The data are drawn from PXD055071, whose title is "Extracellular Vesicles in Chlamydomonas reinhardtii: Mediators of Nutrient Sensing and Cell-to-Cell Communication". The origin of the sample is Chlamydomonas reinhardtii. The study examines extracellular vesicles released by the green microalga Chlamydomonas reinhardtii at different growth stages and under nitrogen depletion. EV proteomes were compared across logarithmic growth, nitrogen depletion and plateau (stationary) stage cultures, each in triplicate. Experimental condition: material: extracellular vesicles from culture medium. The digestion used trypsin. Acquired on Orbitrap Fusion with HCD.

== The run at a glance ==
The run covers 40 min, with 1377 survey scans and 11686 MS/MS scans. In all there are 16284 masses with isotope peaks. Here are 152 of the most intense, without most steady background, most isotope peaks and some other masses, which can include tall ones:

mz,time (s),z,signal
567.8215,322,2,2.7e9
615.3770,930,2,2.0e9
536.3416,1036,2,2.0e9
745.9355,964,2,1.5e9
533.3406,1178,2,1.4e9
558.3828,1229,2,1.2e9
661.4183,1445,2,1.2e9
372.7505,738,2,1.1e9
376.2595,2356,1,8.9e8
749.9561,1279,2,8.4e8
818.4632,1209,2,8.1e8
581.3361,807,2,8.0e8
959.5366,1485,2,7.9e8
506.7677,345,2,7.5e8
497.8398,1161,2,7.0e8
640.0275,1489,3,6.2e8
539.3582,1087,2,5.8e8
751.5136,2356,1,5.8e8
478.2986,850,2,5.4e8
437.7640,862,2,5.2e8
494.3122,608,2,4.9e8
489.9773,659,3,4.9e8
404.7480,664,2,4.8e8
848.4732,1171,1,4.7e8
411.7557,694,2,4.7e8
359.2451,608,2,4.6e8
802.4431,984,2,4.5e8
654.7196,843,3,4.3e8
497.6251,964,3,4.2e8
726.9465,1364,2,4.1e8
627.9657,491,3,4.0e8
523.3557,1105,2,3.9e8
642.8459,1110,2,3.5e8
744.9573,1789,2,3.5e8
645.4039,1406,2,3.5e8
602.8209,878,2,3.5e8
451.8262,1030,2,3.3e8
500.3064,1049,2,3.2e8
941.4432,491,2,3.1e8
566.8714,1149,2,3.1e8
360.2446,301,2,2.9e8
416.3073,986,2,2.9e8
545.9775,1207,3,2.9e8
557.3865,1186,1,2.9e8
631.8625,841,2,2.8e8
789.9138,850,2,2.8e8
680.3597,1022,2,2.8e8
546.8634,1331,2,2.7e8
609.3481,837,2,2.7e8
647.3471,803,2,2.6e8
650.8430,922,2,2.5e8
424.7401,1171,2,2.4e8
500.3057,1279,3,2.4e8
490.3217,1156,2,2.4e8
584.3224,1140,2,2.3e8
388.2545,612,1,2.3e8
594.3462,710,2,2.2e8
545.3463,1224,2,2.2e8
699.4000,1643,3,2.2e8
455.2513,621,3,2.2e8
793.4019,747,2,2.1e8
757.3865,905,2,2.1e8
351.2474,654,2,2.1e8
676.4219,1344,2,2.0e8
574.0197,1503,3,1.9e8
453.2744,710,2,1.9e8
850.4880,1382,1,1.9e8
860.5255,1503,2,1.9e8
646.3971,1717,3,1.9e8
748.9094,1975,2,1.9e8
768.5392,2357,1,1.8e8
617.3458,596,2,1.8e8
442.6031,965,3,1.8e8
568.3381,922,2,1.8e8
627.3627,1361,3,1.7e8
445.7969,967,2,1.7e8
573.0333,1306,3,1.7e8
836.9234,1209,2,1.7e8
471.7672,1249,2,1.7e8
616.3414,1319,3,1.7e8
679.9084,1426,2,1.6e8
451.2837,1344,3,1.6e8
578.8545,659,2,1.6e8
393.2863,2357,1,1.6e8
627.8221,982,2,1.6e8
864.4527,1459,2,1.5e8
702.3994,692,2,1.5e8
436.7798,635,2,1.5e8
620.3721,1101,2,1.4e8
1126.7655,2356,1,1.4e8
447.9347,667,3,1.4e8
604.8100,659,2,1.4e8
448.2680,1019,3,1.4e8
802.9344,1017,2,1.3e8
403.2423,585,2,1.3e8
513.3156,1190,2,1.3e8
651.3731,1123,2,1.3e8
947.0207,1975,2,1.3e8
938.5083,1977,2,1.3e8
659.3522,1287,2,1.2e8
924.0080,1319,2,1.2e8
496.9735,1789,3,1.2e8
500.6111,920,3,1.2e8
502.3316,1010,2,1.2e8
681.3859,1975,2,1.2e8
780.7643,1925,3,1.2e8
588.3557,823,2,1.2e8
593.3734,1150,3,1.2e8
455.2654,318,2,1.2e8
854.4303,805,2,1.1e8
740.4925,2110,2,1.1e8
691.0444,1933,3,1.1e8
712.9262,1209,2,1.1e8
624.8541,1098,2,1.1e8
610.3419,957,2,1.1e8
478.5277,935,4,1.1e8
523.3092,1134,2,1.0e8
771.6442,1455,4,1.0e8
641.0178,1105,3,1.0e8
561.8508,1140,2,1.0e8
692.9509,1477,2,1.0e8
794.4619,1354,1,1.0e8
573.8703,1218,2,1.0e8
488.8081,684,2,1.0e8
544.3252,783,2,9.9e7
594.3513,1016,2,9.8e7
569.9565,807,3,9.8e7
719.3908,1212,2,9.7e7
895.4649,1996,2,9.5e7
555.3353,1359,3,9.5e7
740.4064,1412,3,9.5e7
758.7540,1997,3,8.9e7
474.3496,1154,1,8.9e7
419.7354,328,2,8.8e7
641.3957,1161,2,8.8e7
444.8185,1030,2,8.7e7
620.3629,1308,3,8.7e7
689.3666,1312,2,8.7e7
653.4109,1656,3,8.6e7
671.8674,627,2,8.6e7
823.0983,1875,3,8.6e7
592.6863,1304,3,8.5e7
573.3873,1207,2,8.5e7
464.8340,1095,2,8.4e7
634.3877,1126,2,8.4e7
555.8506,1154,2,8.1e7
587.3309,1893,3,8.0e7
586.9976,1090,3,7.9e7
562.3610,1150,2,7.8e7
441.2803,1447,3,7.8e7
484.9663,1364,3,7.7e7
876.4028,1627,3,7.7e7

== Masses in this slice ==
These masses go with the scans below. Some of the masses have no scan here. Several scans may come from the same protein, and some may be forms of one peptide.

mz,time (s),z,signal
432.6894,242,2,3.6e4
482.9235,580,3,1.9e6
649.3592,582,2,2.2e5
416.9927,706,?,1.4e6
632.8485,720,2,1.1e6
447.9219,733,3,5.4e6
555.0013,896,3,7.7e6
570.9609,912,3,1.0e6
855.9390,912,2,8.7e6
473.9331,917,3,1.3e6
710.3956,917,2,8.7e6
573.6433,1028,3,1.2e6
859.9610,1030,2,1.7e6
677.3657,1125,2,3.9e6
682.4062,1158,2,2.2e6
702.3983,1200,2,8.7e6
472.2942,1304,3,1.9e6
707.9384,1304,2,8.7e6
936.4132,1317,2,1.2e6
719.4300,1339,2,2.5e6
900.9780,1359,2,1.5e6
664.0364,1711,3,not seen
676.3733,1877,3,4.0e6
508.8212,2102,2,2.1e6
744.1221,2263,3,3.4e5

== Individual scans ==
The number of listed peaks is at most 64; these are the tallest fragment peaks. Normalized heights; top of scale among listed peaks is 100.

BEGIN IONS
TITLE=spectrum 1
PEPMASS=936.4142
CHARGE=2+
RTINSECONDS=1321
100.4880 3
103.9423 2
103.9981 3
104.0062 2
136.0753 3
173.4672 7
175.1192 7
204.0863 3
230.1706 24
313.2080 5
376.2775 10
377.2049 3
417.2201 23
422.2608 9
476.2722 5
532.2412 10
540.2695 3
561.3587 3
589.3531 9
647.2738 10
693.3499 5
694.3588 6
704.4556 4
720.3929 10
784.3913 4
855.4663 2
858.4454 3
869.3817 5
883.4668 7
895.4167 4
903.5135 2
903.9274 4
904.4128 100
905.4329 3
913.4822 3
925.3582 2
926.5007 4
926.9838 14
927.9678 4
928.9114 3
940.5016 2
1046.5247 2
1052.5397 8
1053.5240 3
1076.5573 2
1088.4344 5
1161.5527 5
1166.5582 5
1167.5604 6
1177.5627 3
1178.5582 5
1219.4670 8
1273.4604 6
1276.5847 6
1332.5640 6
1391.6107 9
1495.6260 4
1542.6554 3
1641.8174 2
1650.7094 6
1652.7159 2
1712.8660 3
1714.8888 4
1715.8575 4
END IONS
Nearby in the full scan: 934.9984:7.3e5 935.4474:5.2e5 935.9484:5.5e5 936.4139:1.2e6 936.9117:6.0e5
Rank 1: [+229.1629]-M[+15.9949]YLMYYDDDAGNR, 99%
Annotated peaks: 175.1192 (y1 +R), 417.2201 (y4 +AGN), 532.2412 (y5 +D), 647.2738 (y6 +D), 925.3582 (y8 +YD), 1088.4344 (y9 +Y), 1219.4670 (y10 +M), 1332.5640 (y11 +L), 1495.6260 (y12 +Y), 377.2049 (b1 +[+229.1629]-M[+15.9949]), 540.2695 (b2 +Y), 784.3913 (b4 +LM), 476.2722 (b2-CH4SO), 589.3531 (b3-CH4SO), 720.3929 (b4-CH4SO), 1046.5247 (b6-CH4SO), 1161.5527 (b7-CH4SO), 1391.6107 (b9-CH4SO), 904.4128 (precursor-CH4SO 2+), 136.0753 (immonium Y), 230.1706 (whole tag)

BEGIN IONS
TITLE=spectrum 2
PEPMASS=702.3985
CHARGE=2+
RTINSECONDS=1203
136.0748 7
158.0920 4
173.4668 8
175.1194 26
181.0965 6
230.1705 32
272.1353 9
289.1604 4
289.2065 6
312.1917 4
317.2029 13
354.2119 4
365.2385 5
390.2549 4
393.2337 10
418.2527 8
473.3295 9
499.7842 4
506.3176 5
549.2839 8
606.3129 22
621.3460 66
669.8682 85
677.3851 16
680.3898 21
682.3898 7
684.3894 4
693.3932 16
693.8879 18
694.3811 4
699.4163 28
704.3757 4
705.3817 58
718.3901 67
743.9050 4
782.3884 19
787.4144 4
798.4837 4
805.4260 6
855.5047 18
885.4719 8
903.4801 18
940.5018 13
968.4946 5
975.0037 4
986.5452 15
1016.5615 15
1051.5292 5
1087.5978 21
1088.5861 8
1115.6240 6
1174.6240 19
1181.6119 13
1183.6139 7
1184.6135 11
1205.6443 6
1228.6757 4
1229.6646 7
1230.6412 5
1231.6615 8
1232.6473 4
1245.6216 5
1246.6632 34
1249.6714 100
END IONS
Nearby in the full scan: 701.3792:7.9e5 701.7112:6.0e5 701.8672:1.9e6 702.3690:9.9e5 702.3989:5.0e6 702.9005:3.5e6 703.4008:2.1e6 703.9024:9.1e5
Rank 1: [+229.1629]-STMGVPTLVNR, 99%
Annotated peaks: 175.1194 (y1 +R), 289.1604 (y2 +N), 699.4163 (y6), 798.4837 (y7 +V), 855.5047 (y8 +G), 986.5452 (y9 +M), 1087.5978 (y10 +T), 317.2029 (b1 +[+229.1629]-S), 418.2527 (b2 +T), 549.2839 (b3 +M), 606.3129 (b4 +G), 705.3817 (b5 +V), 903.4801 (b7 +PT), 1016.5615 (b8 +L), 1115.6240 (b9 +V), 1229.6646 (b10 +N), 158.0920 (y1-NH3), 272.1353 (y2-NH3), 682.3898 (y6-NH3), 885.4719 (b7-H2O), 289.2065 (a1), 390.2549 (a2), 677.3851 (a5), 693.3932 (precursor-H2O 2+), 693.8879 (precursor-NH3 2+), 312.1917 (internal PTL), 230.1705 (whole tag)

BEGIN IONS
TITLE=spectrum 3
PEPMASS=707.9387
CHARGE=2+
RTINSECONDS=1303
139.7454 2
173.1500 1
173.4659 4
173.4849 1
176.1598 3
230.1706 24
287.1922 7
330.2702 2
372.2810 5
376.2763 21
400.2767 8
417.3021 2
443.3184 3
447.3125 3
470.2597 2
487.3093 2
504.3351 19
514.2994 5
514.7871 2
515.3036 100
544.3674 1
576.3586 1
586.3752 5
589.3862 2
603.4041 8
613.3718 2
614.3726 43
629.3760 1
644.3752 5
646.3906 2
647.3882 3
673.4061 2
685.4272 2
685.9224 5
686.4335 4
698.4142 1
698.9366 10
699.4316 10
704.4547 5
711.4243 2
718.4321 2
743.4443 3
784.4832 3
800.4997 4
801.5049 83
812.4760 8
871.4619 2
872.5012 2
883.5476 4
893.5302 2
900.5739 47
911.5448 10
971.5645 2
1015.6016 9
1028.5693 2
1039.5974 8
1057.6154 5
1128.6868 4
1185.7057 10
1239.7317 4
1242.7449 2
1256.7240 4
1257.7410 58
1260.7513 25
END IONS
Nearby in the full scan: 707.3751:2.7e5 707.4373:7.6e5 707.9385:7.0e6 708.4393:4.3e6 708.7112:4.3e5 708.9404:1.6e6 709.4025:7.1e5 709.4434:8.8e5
Rank 1: [+229.1629]-GLDVPTVQK[+229.1629], 99%
Annotated peaks: 376.2763 (y1 +K[+229.1629]), 504.3351 (y2 +Q), 603.4041 (y3 +V), 704.4547 (y4 +T), 801.5049 (y5 +P), 900.5739 (y6 +V), 1015.6016 (y7 +D), 1128.6868 (y8 +L), 287.1922 (b1 +[+229.1629]-G), 400.2767 (b2 +L), 515.3036 (b3 +D), 614.3726 (b4 +V), 711.4243 (b5 +P), 812.4760 (b6 +T), 911.5448 (b7 +V), 1039.5974 (b8 +Q), 586.3752 (y3-NH3), 784.4832 (y5-NH3), 883.5476 (y6-NH3), 893.5302 (b7-H2O), 372.2810 (a2), 487.3093 (a3), 698.9366 (precursor-H2O 2+), 699.4316 (precursor-NH3 2+), 230.1706 (whole tag)

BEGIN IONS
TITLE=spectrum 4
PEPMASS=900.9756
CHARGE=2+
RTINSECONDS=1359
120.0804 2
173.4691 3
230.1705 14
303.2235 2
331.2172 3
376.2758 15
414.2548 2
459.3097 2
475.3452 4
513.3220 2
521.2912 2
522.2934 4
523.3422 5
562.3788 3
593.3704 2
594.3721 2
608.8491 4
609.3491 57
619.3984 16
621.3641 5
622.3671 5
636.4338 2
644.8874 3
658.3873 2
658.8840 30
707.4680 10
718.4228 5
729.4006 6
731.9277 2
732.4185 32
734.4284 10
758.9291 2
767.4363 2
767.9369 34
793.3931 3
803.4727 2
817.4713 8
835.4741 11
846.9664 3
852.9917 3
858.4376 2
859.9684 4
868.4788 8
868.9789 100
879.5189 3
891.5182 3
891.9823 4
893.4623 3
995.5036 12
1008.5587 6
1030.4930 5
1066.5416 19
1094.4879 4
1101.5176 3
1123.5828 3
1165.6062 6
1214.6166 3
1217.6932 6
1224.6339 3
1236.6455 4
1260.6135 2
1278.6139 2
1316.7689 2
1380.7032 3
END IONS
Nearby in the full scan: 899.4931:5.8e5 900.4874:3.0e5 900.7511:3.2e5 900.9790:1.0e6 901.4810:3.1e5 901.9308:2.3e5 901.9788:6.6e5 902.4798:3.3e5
Rank 1: [+229.1629]-TM[+15.9949]VTDEGDAIFK[+229.1629], 99%
Annotated peaks: 376.2758 (y1 +K[+229.1629]), 523.3422 (y2 +F), 636.4338 (y3 +I), 707.4680 (y4 +A), 879.5189 (y6 +GD), 1008.5587 (y7 +E), 1123.5828 (y8 +D), 1224.6339 (y9 +T), 331.2172 (b1 +[+229.1629]-T), 793.3931 (b5), 1094.4879 (b8 +EGD), 1278.6139 (b10 +AI), 619.3984 (y3-NH3), 414.2548 (b2-CH4SO), 513.3220 (b3-CH4SO), 729.4006 (b5-CH4SO), 858.4376 (b6-CH4SO), 1030.4930 (b8-CH4SO), 1214.6166 (b10-CH4SO), 1260.6135 (b10-H2O), 303.2235 (a1), 868.9789 (precursor-CH4SO 2+), 891.9823 (precursor-H2O 2+), 120.0804 (immonium F), 230.1705 (whole tag)
Likely co-fragmented peptide: [+229.1629]-K[+229.1629]TQAGGTDVFAVAC[+57.0215]TDGSVK[+229.1629], 3+, precursor 900.49. Ions: 475.3452 (y2), 562.3788 (y3), 734.4284 (y5), 835.4741 (y6), 995.5036 (y7), 1066.5416 (y8), 1165.6062 (y9), 1217.6932 (b8), 1236.6455 (y10)

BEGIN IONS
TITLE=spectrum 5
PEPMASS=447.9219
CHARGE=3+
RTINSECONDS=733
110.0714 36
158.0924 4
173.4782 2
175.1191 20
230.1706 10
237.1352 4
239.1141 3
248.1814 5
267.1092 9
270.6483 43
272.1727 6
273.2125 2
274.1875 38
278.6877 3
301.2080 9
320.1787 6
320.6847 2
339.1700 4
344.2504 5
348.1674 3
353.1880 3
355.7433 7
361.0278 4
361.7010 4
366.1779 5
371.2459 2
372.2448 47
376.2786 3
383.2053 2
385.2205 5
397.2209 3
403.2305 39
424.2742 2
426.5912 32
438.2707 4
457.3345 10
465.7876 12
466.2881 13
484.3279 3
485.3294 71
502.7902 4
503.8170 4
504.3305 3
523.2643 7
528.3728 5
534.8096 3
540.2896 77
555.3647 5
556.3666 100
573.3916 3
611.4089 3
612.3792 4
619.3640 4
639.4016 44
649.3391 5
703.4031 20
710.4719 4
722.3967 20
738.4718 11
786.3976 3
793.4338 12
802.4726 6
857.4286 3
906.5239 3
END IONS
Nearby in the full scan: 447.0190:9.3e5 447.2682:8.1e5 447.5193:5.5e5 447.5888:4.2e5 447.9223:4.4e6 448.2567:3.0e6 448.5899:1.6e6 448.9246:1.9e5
Rank 1: [+229.1629]-AALAM[+15.9949]VHEVR, 99%
Annotated peaks: 175.1191 (y1 +R), 274.1875 (y2 +V), 403.2305 (y3 +E), 540.2896 (y4 +H), 270.6483 (y4 2+), 320.1787 (y5 2+ +V), 786.3976 (y6 +M[+15.9949]), 857.4286 (y7 +A), 301.2080 (b1 +[+229.1629]-A), 372.2448 (b2 +A), 485.3294 (b3 +L), 556.3666 (b4 +A), 703.4031 (b5 +M[+15.9949]), 802.4726 (b6 +V), 158.0924 (y1-NH3), 385.2205 (y3-H2O), 523.2643 (y4-NH3), 722.3967 (y6-CH4SO), 793.4338 (y7-CH4SO), 639.4016 (b5-CH4SO), 738.4718 (b6-CH4SO), 273.2125 (a1), 344.2504 (a2), 457.3345 (a3), 528.3728 (a4), 426.5912 (precursor-CH4SO 3+), 237.1352 (internal VH), 239.1141 (internal HE-CO), 267.1092 (internal HE), 348.1674 (internal VHE-H2O), 366.1779 (internal VHE), 110.0714 (immonium H), 230.1706 (whole tag)

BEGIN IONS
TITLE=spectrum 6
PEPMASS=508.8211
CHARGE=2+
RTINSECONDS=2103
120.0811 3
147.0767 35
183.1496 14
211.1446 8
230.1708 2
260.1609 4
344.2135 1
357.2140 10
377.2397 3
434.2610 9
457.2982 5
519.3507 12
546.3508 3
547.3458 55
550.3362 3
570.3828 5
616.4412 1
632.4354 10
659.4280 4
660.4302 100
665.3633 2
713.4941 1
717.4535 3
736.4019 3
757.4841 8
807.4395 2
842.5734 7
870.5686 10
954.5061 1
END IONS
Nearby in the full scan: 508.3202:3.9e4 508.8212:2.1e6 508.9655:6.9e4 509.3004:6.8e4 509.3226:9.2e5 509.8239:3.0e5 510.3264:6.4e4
Rank 1: [+229.1629]-FGLLPIQ, 99%
Annotated peaks: 147.0767 (y1 +Q), 260.1609 (y2 +I), 357.2140 (y3 +P), 377.2397 (b1 +[+229.1629]-F), 434.2610 (b2 +G), 547.3458 (b3 +L), 660.4302 (b4 +L), 757.4841 (b5 +P), 870.5686 (b6 +I), 519.3507 (a3), 632.4354 (a4), 842.5734 (a6), 183.1496 (internal LP-CO), 211.1446 (internal LP), 120.0811 (immonium F), 230.1708 (whole tag)

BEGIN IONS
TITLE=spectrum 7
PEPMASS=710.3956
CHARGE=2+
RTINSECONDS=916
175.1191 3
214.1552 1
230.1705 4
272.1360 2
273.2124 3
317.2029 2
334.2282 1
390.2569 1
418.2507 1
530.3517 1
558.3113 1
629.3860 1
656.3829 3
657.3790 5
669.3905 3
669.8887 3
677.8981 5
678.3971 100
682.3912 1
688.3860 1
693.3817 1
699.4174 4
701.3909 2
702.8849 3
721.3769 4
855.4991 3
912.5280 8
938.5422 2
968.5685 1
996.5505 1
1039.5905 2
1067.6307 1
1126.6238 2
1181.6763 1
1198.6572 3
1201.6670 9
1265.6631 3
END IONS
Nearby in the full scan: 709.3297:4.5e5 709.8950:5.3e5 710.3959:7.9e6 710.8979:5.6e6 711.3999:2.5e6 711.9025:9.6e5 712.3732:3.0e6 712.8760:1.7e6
Against scan 2, this peptide measures about 15.99 Da heavier. Shared peaks include scan 2's b1, b2, y1, y6 and y8. Moved by the same mass: that scan's b5 to 721.3769.
Rank 1: [+229.1629]-STM[+15.9949]GVPTLVNR, 90%
Annotated peaks: 175.1191 (y1 +R), 699.4174 (y6), 855.4991 (y8 +GV), 317.2029 (b1 +[+229.1629]-S), 418.2507 (b2 +T), 721.3769 (b5 +M[+15.9949]GV), 272.1360 (y2-NH3), 682.3912 (y6-NH3), 938.5422 (y9-CH4SO), 1039.5905 (y10-CH4SO), 558.3113 (b4-CH4SO), 657.3790 (b5-CH4SO), 968.5685 (b8-CH4SO), 1067.6307 (b9-CH4SO), 1181.6763 (b10-CH4SO), 390.2569 (a2), 693.3817 (a5), 678.3971 (precursor-CH4SO 2+), 701.3909 (precursor-H2O 2+), 230.1705 (whole tag)

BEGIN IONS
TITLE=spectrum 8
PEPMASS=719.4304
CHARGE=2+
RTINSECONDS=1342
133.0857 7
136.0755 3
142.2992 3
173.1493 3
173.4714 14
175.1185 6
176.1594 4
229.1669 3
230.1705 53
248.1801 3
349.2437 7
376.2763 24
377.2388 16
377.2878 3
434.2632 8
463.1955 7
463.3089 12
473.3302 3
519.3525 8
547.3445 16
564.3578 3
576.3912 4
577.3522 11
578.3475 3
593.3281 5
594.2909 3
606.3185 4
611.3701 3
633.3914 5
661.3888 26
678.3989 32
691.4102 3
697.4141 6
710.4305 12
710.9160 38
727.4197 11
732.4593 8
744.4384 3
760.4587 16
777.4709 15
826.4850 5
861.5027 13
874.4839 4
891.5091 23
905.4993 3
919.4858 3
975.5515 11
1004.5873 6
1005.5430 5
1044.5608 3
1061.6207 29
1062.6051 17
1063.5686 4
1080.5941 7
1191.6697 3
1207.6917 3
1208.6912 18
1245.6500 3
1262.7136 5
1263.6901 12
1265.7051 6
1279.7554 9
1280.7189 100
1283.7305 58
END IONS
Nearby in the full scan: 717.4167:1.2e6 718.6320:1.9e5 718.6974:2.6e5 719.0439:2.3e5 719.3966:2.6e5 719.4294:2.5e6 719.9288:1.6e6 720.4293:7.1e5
Rank 1: [+229.1629]-FGLNVTNSK[+229.1629], 99%
Annotated peaks: 376.2763 (y1 +K[+229.1629]), 463.3089 (y2 +S), 577.3522 (y3 +N), 678.3989 (y4 +T), 777.4709 (y5 +V), 891.5091 (y6 +N), 1004.5873 (y7 +L), 1061.6207 (y8 +G), 377.2388 (b1 +[+229.1629]-F), 434.2632 (b2 +G), 547.3445 (b3 +L), 661.3888 (b4 +N), 760.4587 (b5 +V), 861.5027 (b6 +T), 975.5515 (b7 +N), 874.4839 (y6-NH3), 1044.5608 (b8-H2O), 349.2437 (a1), 519.3525 (a3), 633.3914 (a4), 732.4593 (a5), 710.4305 (precursor-H2O 2+), 710.9160 (precursor-NH3 2+), 230.1705 (whole tag)

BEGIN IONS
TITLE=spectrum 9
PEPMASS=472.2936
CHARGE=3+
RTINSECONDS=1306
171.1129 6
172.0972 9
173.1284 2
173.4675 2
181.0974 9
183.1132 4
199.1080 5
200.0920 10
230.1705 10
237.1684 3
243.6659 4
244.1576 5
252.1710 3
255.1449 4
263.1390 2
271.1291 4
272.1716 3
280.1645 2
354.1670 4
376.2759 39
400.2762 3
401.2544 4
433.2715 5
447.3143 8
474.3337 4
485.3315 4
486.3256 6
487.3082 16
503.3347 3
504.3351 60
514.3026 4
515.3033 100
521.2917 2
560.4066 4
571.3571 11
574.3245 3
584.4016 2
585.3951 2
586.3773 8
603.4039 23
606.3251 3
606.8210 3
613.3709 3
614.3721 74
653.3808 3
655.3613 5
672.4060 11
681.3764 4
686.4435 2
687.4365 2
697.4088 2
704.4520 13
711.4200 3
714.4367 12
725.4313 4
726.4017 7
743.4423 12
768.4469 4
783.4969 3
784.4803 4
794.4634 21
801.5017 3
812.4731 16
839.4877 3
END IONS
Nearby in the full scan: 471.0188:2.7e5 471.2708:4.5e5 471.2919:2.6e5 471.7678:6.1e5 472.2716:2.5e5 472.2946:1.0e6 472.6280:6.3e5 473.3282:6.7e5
The same neutral mass as scan 3, at another charge and at about the same time. Shared peaks include scan 3's b4, b5, b6, y1, y2, y3, y4 and y5.
Rank 1: [+229.1629]-GLDVPTVQK[+229.1629], 99%
Annotated peaks: 376.2759 (y1 +K[+229.1629]), 504.3351 (y2 +Q), 603.4039 (y3 +V), 704.4520 (y4 +T), 801.5017 (y5 +P), 401.2544 (y5 2+), 400.2762 (b2 +[+229.1629]-GL), 515.3033 (b3 +D), 614.3721 (b4 +V), 711.4200 (b5 +P), 812.4731 (b6 +T), 486.3256 (y2-H2O), 244.1576 (y2-NH3 2+), 585.3951 (y3-H2O), 586.3773 (y3-NH3), 686.4435 (y4-H2O), 783.4969 (y5-H2O), 784.4803 (y5-NH3), 794.4634 (b6-H2O), 487.3082 (a3), 171.1129 (internal PT-CO), 181.0974 (internal PT-H2O), 199.1080 (internal PT), 230.1705 (whole tag)

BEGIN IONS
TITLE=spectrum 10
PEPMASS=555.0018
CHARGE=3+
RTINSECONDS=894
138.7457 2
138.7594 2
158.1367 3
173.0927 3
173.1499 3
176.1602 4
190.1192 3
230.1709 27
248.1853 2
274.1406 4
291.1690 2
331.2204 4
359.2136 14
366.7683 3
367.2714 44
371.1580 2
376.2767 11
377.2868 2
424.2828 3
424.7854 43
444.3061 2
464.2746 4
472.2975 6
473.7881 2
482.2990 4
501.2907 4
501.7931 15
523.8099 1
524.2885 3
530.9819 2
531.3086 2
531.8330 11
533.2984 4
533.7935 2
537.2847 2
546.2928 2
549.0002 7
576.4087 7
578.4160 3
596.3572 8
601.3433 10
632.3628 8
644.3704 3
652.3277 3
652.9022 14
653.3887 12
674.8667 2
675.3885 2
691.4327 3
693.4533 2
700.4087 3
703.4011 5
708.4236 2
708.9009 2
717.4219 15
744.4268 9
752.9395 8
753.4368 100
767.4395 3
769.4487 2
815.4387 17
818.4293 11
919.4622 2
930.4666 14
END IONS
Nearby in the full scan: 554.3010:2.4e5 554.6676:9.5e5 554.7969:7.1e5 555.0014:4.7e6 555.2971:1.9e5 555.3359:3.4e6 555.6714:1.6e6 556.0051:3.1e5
Rank 1: [+229.1629]-EIEVDDK[+229.1629]K[+229.1629], 99%
Annotated peaks: 376.2767 (y1 +K[+229.1629]), 367.2714 (y2 2+ +K[+229.1629]), 424.7854 (y3 2+ +D), 482.2990 (y4 2+ +D), 531.8330 (y5 2+ +V), 596.3572 (y6 2+ +E), 652.9022 (y7 2+ +I), 359.2136 (b1 +[+229.1629]-E), 472.2975 (b2 +I), 601.3433 (b3 +E), 700.4087 (b4 +V), 815.4387 (b5 +D), 930.4666 (b6 +D), 644.3704 (b7 2+ +K[+229.1629]), 473.7881 (y4-NH3 2+), 331.2204 (a1), 444.3061 (a2), 549.0002 (precursor-H2O 3+), 230.1709 (whole tag)

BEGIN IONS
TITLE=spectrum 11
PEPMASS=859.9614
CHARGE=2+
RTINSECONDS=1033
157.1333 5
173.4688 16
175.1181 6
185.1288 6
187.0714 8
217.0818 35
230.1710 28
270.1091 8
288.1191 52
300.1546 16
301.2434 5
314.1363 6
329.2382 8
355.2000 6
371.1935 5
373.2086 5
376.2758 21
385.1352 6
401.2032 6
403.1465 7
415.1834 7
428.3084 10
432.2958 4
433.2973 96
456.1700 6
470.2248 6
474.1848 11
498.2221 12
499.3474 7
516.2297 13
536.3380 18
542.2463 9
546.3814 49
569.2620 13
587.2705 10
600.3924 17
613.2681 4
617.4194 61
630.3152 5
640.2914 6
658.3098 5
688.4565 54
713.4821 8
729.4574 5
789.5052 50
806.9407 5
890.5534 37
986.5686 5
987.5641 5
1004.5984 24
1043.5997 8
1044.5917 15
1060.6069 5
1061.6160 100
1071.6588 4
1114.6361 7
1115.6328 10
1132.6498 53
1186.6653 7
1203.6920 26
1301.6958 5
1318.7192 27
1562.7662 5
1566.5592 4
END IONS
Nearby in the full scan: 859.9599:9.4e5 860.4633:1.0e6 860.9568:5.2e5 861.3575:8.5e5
Rank 1: TDALDAAGNTTAAIGK[+229.1629], 99%
Annotated peaks: 376.2758 (y1 +K[+229.1629]), 433.2973 (y2 +G), 546.3814 (y3 +I), 617.4194 (y4 +A), 688.4565 (y5 +A), 789.5052 (y6 +T), 890.5534 (y7 +T), 1004.5984 (y8 +N), 1061.6160 (y9 +G), 1132.6498 (y10 +A), 1203.6920 (y11 +A), 1318.7192 (y12 +D), 217.0818 (b2 +TD), 288.1191 (b3 +A), 401.2032 (b4 +L), 516.2297 (b5 +D), 587.2705 (b6 +A), 658.3098 (b7 +A), 600.3924 (y4-NH3), 987.5641 (y8-NH3), 1043.5997 (y9-H2O), 1044.5917 (y9-NH3), 1114.6361 (y10-H2O), 1115.6328 (y10-NH3), 1186.6653 (y11-NH3), 1301.6958 (y12-NH3), 270.1091 (b3-H2O), 498.2221 (b5-H2O), 569.2620 (b6-H2O), 640.2914 (b7-H2O), 373.2086 (a4), 157.1333 (internal AL-CO), 185.1288 (internal AL), 187.0714 (internal DA), 300.1546 (internal DAL), 371.1935 (internal ALDA), 415.1834 (internal DALD), 230.1710 (whole tag)

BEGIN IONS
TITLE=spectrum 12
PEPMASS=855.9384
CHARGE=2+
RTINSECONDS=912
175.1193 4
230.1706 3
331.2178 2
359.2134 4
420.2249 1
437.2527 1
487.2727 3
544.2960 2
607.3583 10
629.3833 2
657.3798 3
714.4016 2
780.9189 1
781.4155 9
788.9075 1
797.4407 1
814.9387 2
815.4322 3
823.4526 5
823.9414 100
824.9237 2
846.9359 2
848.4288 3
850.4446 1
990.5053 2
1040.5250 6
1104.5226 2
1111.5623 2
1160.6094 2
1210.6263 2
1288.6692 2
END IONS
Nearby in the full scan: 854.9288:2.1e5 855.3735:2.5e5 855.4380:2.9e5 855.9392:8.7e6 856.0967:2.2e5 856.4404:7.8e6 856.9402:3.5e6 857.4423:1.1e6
Rank 1: [+229.1629]-EQGLGM[+15.9949]QDAVYVR, 99%
Annotated peaks: 175.1193 (y1 +R), 437.2527 (y3 +YV), 607.3583 (y5 +AV), 850.4446 (y7 +QD), 359.2134 (b1 +[+229.1629]-E), 487.2727 (b2 +Q), 544.2960 (b3 +G), 657.3798 (b4 +L), 714.4016 (b5 +G), 1104.5226 (b8 +M[+15.9949]QD), 420.2249 (y3-NH3), 990.5053 (y9-CH4SO), 1160.6094 (y11-CH4SO), 1288.6692 (y12-CH4SO), 797.4407 (b6-CH4SO), 1040.5250 (b8-CH4SO), 1111.5623 (b9-CH4SO), 1210.6263 (b10-CH4SO), 331.2178 (a1), 629.3833 (a4), 823.9414 (precursor-CH4SO 2+), 846.9359 (precursor-H2O 2+), 230.1706 (whole tag)

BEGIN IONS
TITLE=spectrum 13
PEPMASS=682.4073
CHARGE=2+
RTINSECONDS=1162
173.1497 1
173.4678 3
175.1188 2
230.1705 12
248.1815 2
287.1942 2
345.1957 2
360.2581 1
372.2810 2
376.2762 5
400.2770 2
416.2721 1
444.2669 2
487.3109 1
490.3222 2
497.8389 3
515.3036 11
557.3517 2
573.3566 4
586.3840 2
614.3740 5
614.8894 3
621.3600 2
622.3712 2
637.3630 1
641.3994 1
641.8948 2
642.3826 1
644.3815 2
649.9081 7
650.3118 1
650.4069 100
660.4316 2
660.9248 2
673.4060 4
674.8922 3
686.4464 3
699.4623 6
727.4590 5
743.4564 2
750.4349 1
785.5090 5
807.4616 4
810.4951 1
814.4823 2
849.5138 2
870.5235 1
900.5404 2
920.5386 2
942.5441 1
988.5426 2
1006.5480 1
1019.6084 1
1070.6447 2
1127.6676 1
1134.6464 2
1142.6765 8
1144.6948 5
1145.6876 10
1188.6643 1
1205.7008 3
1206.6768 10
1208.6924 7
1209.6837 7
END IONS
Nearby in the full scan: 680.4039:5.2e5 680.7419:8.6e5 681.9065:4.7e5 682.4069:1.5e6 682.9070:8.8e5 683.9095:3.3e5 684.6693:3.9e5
Rank 1: unknown

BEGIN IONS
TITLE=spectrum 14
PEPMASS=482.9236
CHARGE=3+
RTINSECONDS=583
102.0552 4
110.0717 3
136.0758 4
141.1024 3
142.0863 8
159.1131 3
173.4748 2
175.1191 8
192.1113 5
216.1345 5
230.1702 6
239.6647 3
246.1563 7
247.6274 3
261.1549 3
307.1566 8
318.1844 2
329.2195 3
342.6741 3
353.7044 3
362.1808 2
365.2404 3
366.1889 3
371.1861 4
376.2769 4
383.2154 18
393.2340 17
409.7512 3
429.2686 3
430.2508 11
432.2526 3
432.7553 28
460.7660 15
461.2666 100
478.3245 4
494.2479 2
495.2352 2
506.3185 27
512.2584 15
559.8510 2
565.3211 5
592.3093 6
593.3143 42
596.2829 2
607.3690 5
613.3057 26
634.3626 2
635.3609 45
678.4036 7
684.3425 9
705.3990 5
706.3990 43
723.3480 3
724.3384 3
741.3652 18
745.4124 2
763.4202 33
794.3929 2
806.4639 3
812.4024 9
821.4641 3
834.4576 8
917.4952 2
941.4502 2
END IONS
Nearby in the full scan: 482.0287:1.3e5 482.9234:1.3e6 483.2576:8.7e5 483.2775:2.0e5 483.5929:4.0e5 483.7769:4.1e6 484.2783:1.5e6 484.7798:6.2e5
Rank 1: [+229.1629]-YIEAGATEHAR, 99%
Annotated peaks: 175.1191 (y1 +R), 246.1563 (y2 +A), 383.2154 (y3 +H), 192.1113 (y3 2+), 512.2584 (y4 +E), 613.3057 (y5 +T), 307.1566 (y5 2+), 684.3425 (y6 +A), 342.6741 (y6 2+), 741.3652 (y7 +G), 371.1861 (y7 2+), 812.4024 (y8 +A), 941.4502 (y9 +E), 393.2340 (b1 +[+229.1629]-Y), 506.3185 (b2 +I), 635.3609 (b3 +E), 706.3990 (b4 +A), 763.4202 (b5 +G), 834.4576 (b6 +A), 366.1889 (y3-NH3), 494.2479 (y4-H2O), 495.2352 (y4-NH3), 247.6274 (y4-H2O 2+), 596.2829 (y5-NH3), 723.3480 (y7-H2O), 724.3384 (y7-NH3), 362.1808 (y7-H2O 2+), 794.3929 (y8-H2O), 745.4124 (b5-H2O), 917.4952 (b7-H2O), 365.2404 (a1), 478.3245 (a2), 607.3690 (a3), 678.4036 (a4), 806.4639 (a6), 102.0552 (immonium E), 110.0717 (immonium H), 136.0758 (immonium Y), 230.1702 (whole tag)

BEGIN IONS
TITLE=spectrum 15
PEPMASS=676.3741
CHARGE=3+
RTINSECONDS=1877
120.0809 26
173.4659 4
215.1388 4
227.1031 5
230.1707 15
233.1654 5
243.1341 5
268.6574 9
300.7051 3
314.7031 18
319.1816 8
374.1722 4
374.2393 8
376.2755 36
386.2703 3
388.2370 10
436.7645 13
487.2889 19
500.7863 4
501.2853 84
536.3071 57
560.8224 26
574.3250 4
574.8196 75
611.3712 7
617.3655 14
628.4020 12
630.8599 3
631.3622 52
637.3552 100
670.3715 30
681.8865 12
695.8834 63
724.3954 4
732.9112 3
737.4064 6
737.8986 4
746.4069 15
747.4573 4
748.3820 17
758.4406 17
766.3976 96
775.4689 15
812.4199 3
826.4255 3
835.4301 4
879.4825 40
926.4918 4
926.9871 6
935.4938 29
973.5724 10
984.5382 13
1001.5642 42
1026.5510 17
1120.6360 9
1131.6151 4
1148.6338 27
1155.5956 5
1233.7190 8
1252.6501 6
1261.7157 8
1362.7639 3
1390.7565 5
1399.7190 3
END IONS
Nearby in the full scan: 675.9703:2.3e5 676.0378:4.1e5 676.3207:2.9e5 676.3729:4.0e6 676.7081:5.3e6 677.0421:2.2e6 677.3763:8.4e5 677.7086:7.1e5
Rank 1: [+229.1629]-RLEFPEFLETC[+57.0215]K[+229.1629], 99%
Annotated peaks: 376.2755 (y1 +K[+229.1629]), 536.3071 (y2 +C[+57.0215]), 268.6574 (y2 2+), 637.3552 (y3 +T), 319.1816 (y3 2+), 766.3976 (y4 +E), 879.4825 (y5 +L), 1026.5510 (y6 +F), 1155.5956 (y7 +E), 1252.6501 (y8 +P), 1399.7190 (y9 +F), 386.2703 (b1 +[+229.1629]-R), 628.4020 (b3 +LE), 314.7031 (b3 2+), 775.4689 (b4 +F), 388.2370 (b4 2+), 436.7645 (b5 2+ +P), 1001.5642 (b6 +E), 501.2853 (b6 2+), 1148.6338 (b7 +F), 574.8196 (b7 2+), 1261.7157 (b8 +L), 631.3622 (b8 2+), 1390.7565 (b9 +E), 695.8834 (b9 2+), 746.4069 (b10 2+ +T), 826.4255 (b11 2+ +C[+57.0215]), 748.3820 (y4-H2O), 812.4199 (y11-H2O 2+), 611.3712 (b3-NH3), 758.4406 (b4-NH3), 984.5382 (b6-NH3), 1131.6151 (b7-NH3), 737.4064 (b10-H2O 2+), 737.8986 (b10-NH3 2+), 973.5724 (a6), 1120.6360 (a7), 1233.7190 (a8), 1362.7639 (a9), 670.3715 (precursor-H2O 3+), 215.1388 (internal LE-CO), 227.1031 (internal PE), 243.1341 (internal LE), 374.1722 (internal EFP), 120.0809 (immonium F), 230.1707 (whole tag)

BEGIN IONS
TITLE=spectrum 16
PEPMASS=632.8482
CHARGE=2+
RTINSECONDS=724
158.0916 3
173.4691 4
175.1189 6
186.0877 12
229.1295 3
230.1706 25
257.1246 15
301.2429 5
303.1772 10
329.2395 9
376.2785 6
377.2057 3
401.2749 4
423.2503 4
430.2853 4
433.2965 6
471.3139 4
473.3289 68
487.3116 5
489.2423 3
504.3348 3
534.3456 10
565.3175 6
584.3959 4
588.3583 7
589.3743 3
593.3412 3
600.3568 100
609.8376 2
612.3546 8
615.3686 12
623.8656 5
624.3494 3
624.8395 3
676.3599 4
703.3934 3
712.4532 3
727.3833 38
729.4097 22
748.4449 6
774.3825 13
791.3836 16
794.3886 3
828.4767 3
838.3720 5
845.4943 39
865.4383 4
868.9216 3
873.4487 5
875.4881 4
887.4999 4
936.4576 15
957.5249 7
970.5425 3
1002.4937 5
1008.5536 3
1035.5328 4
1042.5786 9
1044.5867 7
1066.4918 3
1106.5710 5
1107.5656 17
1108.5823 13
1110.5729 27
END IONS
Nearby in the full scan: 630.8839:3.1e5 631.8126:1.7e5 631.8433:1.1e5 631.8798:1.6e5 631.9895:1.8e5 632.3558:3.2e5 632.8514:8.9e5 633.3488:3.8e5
Rank 1: [+229.1629]-VAAIQM[+31.9898]TGGR, 40%
Annotated peaks: 175.1189 (y1 +R), 794.3886 (y7), 936.4576 (y9 +AA), 329.2395 (b1 +[+229.1629]-V), 471.3139 (b3 +AA), 584.3959 (b4 +I), 712.4532 (b5 +Q), 875.4881 (b6 +M[+31.9898]), 158.0916 (y1-NH3), 301.2429 (a1), 230.1706 (whole tag)

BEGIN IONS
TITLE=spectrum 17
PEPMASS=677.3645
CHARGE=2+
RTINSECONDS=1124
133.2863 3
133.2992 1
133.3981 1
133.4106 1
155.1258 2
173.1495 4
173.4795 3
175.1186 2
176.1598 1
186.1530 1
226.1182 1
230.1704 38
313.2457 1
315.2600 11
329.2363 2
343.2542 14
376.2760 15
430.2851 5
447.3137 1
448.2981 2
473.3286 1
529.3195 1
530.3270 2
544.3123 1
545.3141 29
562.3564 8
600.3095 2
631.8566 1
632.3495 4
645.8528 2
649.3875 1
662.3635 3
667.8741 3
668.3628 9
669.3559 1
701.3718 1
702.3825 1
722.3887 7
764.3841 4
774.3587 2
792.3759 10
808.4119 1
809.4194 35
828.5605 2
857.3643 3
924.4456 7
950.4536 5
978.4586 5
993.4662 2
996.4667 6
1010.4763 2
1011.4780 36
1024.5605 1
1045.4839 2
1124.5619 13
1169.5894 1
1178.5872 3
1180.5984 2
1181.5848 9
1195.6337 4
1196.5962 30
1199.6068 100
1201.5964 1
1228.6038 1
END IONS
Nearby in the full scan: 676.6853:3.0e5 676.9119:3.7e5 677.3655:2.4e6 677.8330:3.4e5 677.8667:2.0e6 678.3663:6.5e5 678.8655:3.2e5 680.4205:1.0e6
Rank 1: [+229.1629]-ISDSC[+57.0215]WK[+229.1629], 99%
Annotated peaks: 376.2760 (y1 +K[+229.1629]), 562.3564 (y2 +W), 722.3887 (y3 +C[+57.0215]), 809.4194 (y4 +S), 924.4456 (y5 +D), 1011.4780 (y6 +S), 343.2542 (b1 +[+229.1629]-I), 430.2851 (b2 +S), 545.3141 (b3 +D), 632.3495 (b4 +S), 792.3759 (b5 +C[+57.0215]), 978.4586 (b6 +W), 993.4662 (y6-H2O), 315.2600 (a1), 764.3841 (a5), 668.3628 (precursor-H2O 2+), 230.1704 (whole tag)

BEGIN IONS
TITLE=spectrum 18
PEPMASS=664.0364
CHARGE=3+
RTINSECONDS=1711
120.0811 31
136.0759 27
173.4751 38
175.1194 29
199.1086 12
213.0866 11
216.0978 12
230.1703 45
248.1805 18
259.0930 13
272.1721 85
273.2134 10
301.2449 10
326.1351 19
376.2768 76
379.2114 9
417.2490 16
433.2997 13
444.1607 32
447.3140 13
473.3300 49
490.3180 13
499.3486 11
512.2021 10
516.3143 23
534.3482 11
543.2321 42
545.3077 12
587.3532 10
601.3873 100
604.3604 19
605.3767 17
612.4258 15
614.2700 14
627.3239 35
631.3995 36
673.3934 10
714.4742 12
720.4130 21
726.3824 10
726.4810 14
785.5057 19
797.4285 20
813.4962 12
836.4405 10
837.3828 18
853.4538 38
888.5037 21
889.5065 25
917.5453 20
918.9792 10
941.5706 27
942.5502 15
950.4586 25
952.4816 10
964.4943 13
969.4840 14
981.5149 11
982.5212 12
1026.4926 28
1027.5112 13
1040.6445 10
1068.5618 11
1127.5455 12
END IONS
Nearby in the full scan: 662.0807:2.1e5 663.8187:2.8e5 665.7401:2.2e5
Rank 1: [+229.1629]-VLGLGGSQVIDYTADPR, 90%
Annotated peaks: 175.1194 (y1 +R), 272.1721 (y2 +P), 837.3828 (y7), 950.4586 (y8 +I), 499.3486 (b3 +[+229.1629]-VLG), 612.4258 (b4 +L), 726.4810 (b6 +GG), 813.4962 (b7 +S), 941.5706 (b8 +Q), 1040.6445 (b9 +V), 301.2449 (a1), 136.0759 (immonium Y), 230.1703 (whole tag)

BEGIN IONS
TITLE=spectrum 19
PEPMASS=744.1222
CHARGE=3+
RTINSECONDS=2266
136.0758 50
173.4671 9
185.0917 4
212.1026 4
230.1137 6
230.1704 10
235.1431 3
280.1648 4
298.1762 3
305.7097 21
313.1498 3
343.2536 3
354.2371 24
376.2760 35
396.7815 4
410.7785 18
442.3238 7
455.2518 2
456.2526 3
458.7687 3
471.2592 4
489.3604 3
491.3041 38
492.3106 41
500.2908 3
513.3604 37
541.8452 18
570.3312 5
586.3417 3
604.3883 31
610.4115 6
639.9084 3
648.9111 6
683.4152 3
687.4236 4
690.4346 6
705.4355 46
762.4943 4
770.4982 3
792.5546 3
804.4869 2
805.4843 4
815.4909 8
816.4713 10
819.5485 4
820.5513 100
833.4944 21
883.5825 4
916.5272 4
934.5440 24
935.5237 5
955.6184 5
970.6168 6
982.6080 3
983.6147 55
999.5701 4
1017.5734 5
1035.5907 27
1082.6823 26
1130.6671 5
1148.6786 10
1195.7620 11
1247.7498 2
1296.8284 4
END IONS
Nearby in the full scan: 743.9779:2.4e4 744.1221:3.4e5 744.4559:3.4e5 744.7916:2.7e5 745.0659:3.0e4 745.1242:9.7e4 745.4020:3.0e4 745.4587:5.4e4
Rank 1: [+229.1629]-LVAPPLYVLTTQTLDK[+229.1629], 99%
Annotated peaks: 376.2760 (y1 +K[+229.1629]), 491.3041 (y2 +D), 604.3883 (y3 +L), 705.4355 (y4 +T), 833.4944 (y5 +Q), 934.5440 (y6 +T), 1035.5907 (y7 +T), 1148.6786 (y8 +L), 1247.7498 (y9 +V), 343.2536 (b1 +[+229.1629]-L), 442.3238 (b2 +V), 513.3604 (b3 +A), 610.4115 (b4 +P), 820.5513 (b6 +PL), 983.6147 (b7 +Y), 1082.6823 (b8 +V), 1195.7620 (b9 +L), 687.4236 (y4-H2O), 815.4909 (y5-H2O), 816.4713 (y5-NH3), 916.5272 (y6-H2O), 458.7687 (y6-H2O 2+), 1017.5734 (y7-H2O), 1130.6671 (y8-H2O), 792.5546 (a6), 955.6184 (a7), 212.1026 (internal TQ-H2O), 230.1137 (internal TQ), 471.2592 (internal PPLY), 570.3312 (internal PPLYV), 683.4152 (internal PPLYVL), 136.0758 (immonium Y), 230.1704 (whole tag)

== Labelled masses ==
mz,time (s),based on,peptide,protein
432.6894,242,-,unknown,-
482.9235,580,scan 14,[+229.1629]-YIEAGATEHAR,H(+)-exporting diphosphatase (A8J0B0)
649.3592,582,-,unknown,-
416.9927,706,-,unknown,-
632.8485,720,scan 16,[+229.1629]-VAAIQM[+31.9898]TGGR (only a guess),"H(+)-exporting diphosphatase (A8J0B0), if the peptide is right"
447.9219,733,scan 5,[+229.1629]-AALAM[+15.9949]VHEVR,H(+)-exporting diphosphatase (A8J0B0)
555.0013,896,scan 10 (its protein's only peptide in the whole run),[+229.1629]-EIEVDDK[+229.1629]K[+229.1629],YPTC5 (rests on one peptide)
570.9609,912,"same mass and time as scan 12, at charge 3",[+229.1629]-EQGLGM[+15.9949]QDAVYVR,Uncharacterized protein (A0A2K3D657)
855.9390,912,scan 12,[+229.1629]-EQGLGM[+15.9949]QDAVYVR,Uncharacterized protein (A0A2K3D657)
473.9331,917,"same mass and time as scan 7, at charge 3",[+229.1629]-STM[+15.9949]GVPTLVNR,Uncharacterized protein (A0A2K3D657)
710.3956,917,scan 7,[+229.1629]-STM[+15.9949]GVPTLVNR,Uncharacterized protein (A0A2K3D657)
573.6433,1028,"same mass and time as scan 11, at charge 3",TDALDAAGNTTAAIGK[+229.1629],H(+)-exporting diphosphatase (A8J0B0)
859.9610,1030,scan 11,TDALDAAGNTTAAIGK[+229.1629],H(+)-exporting diphosphatase (A8J0B0)
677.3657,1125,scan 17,[+229.1629]-ISDSC[+57.0215]WK[+229.1629],Uncharacterized protein (A0A2K3D657)
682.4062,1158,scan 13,unknown,-
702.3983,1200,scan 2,[+229.1629]-STMGVPTLVNR,Uncharacterized protein (A0A2K3D657)
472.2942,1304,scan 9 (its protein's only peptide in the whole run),[+229.1629]-GLDVPTVQK[+229.1629],Uncharacterized protein (A8HVP7) (rests on one peptide)
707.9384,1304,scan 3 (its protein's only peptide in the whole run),[+229.1629]-GLDVPTVQK[+229.1629],Uncharacterized protein (A8HVP7) (rests on one peptide)
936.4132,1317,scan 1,[+229.1629]-M[+15.9949]YLMYYDDDAGNR,Nucleolar protein 10 (A8J8A6)
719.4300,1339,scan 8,[+229.1629]-FGLNVTNSK[+229.1629],EF-hand domain-containing protein (A8I3M2)
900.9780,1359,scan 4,[+229.1629]-TM[+15.9949]VTDEGDAIFK[+229.1629],S1 motif domain-containing protein (A0A2K3D261)
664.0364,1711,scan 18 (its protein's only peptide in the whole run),[+229.1629]-VLGLGGSQVIDYTADPR,Glucose-6-phosphate 1-epimerase (A0A2K3DSM7) (rests on one peptide)
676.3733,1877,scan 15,[+229.1629]-RLEFPEFLETC[+57.0215]K[+229.1629],EF-hand domain-containing protein (A8I3M2)
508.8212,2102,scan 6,[+229.1629]-FGLLPIQ,Nucleolar protein 10 (A8J8A6)
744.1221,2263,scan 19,[+229.1629]-LVAPPLYVLTTQTLDK[+229.1629],S1 motif domain-containing protein (A0A2K3D261)

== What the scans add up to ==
- Scans 1 and 6: 2 peptides of Nucleolar protein 10 (CHLRE_05g237700v5, A8J8A6). These scans cover residues 1-13 and 52-58 of its 64 residues.
- Scans 2, 7, 12 and 17: 3 peptides of Uncharacterized protein (CHLRE_12g551350v5, A0A2K3D657). These scans cover residues 89-95, 390-402 and 597-607 of its 1127 residues.
- Scans 4 and 19: 2 peptides of S1 motif domain-containing protein (CHLRE_12g490000v5, A0A2K3D261). These scans cover residues 148-159 and 234-249 of its 333 residues.
- Scans 5, 11 and 14: 3 peptides of H(+)-exporting diphosphatase (CHLRE_09g394436v5, A8J0B0). These scans cover residues 515-530, 591-600 and 687-697 of its 763 residues. Scan 16 may belong here too.
- Scans 8 and 15: 2 peptides of EF-hand domain-containing protein (CHLRE_02g108900v5, A8I3M2). These scans cover residues 23-31 and 98-109 of its 176 residues.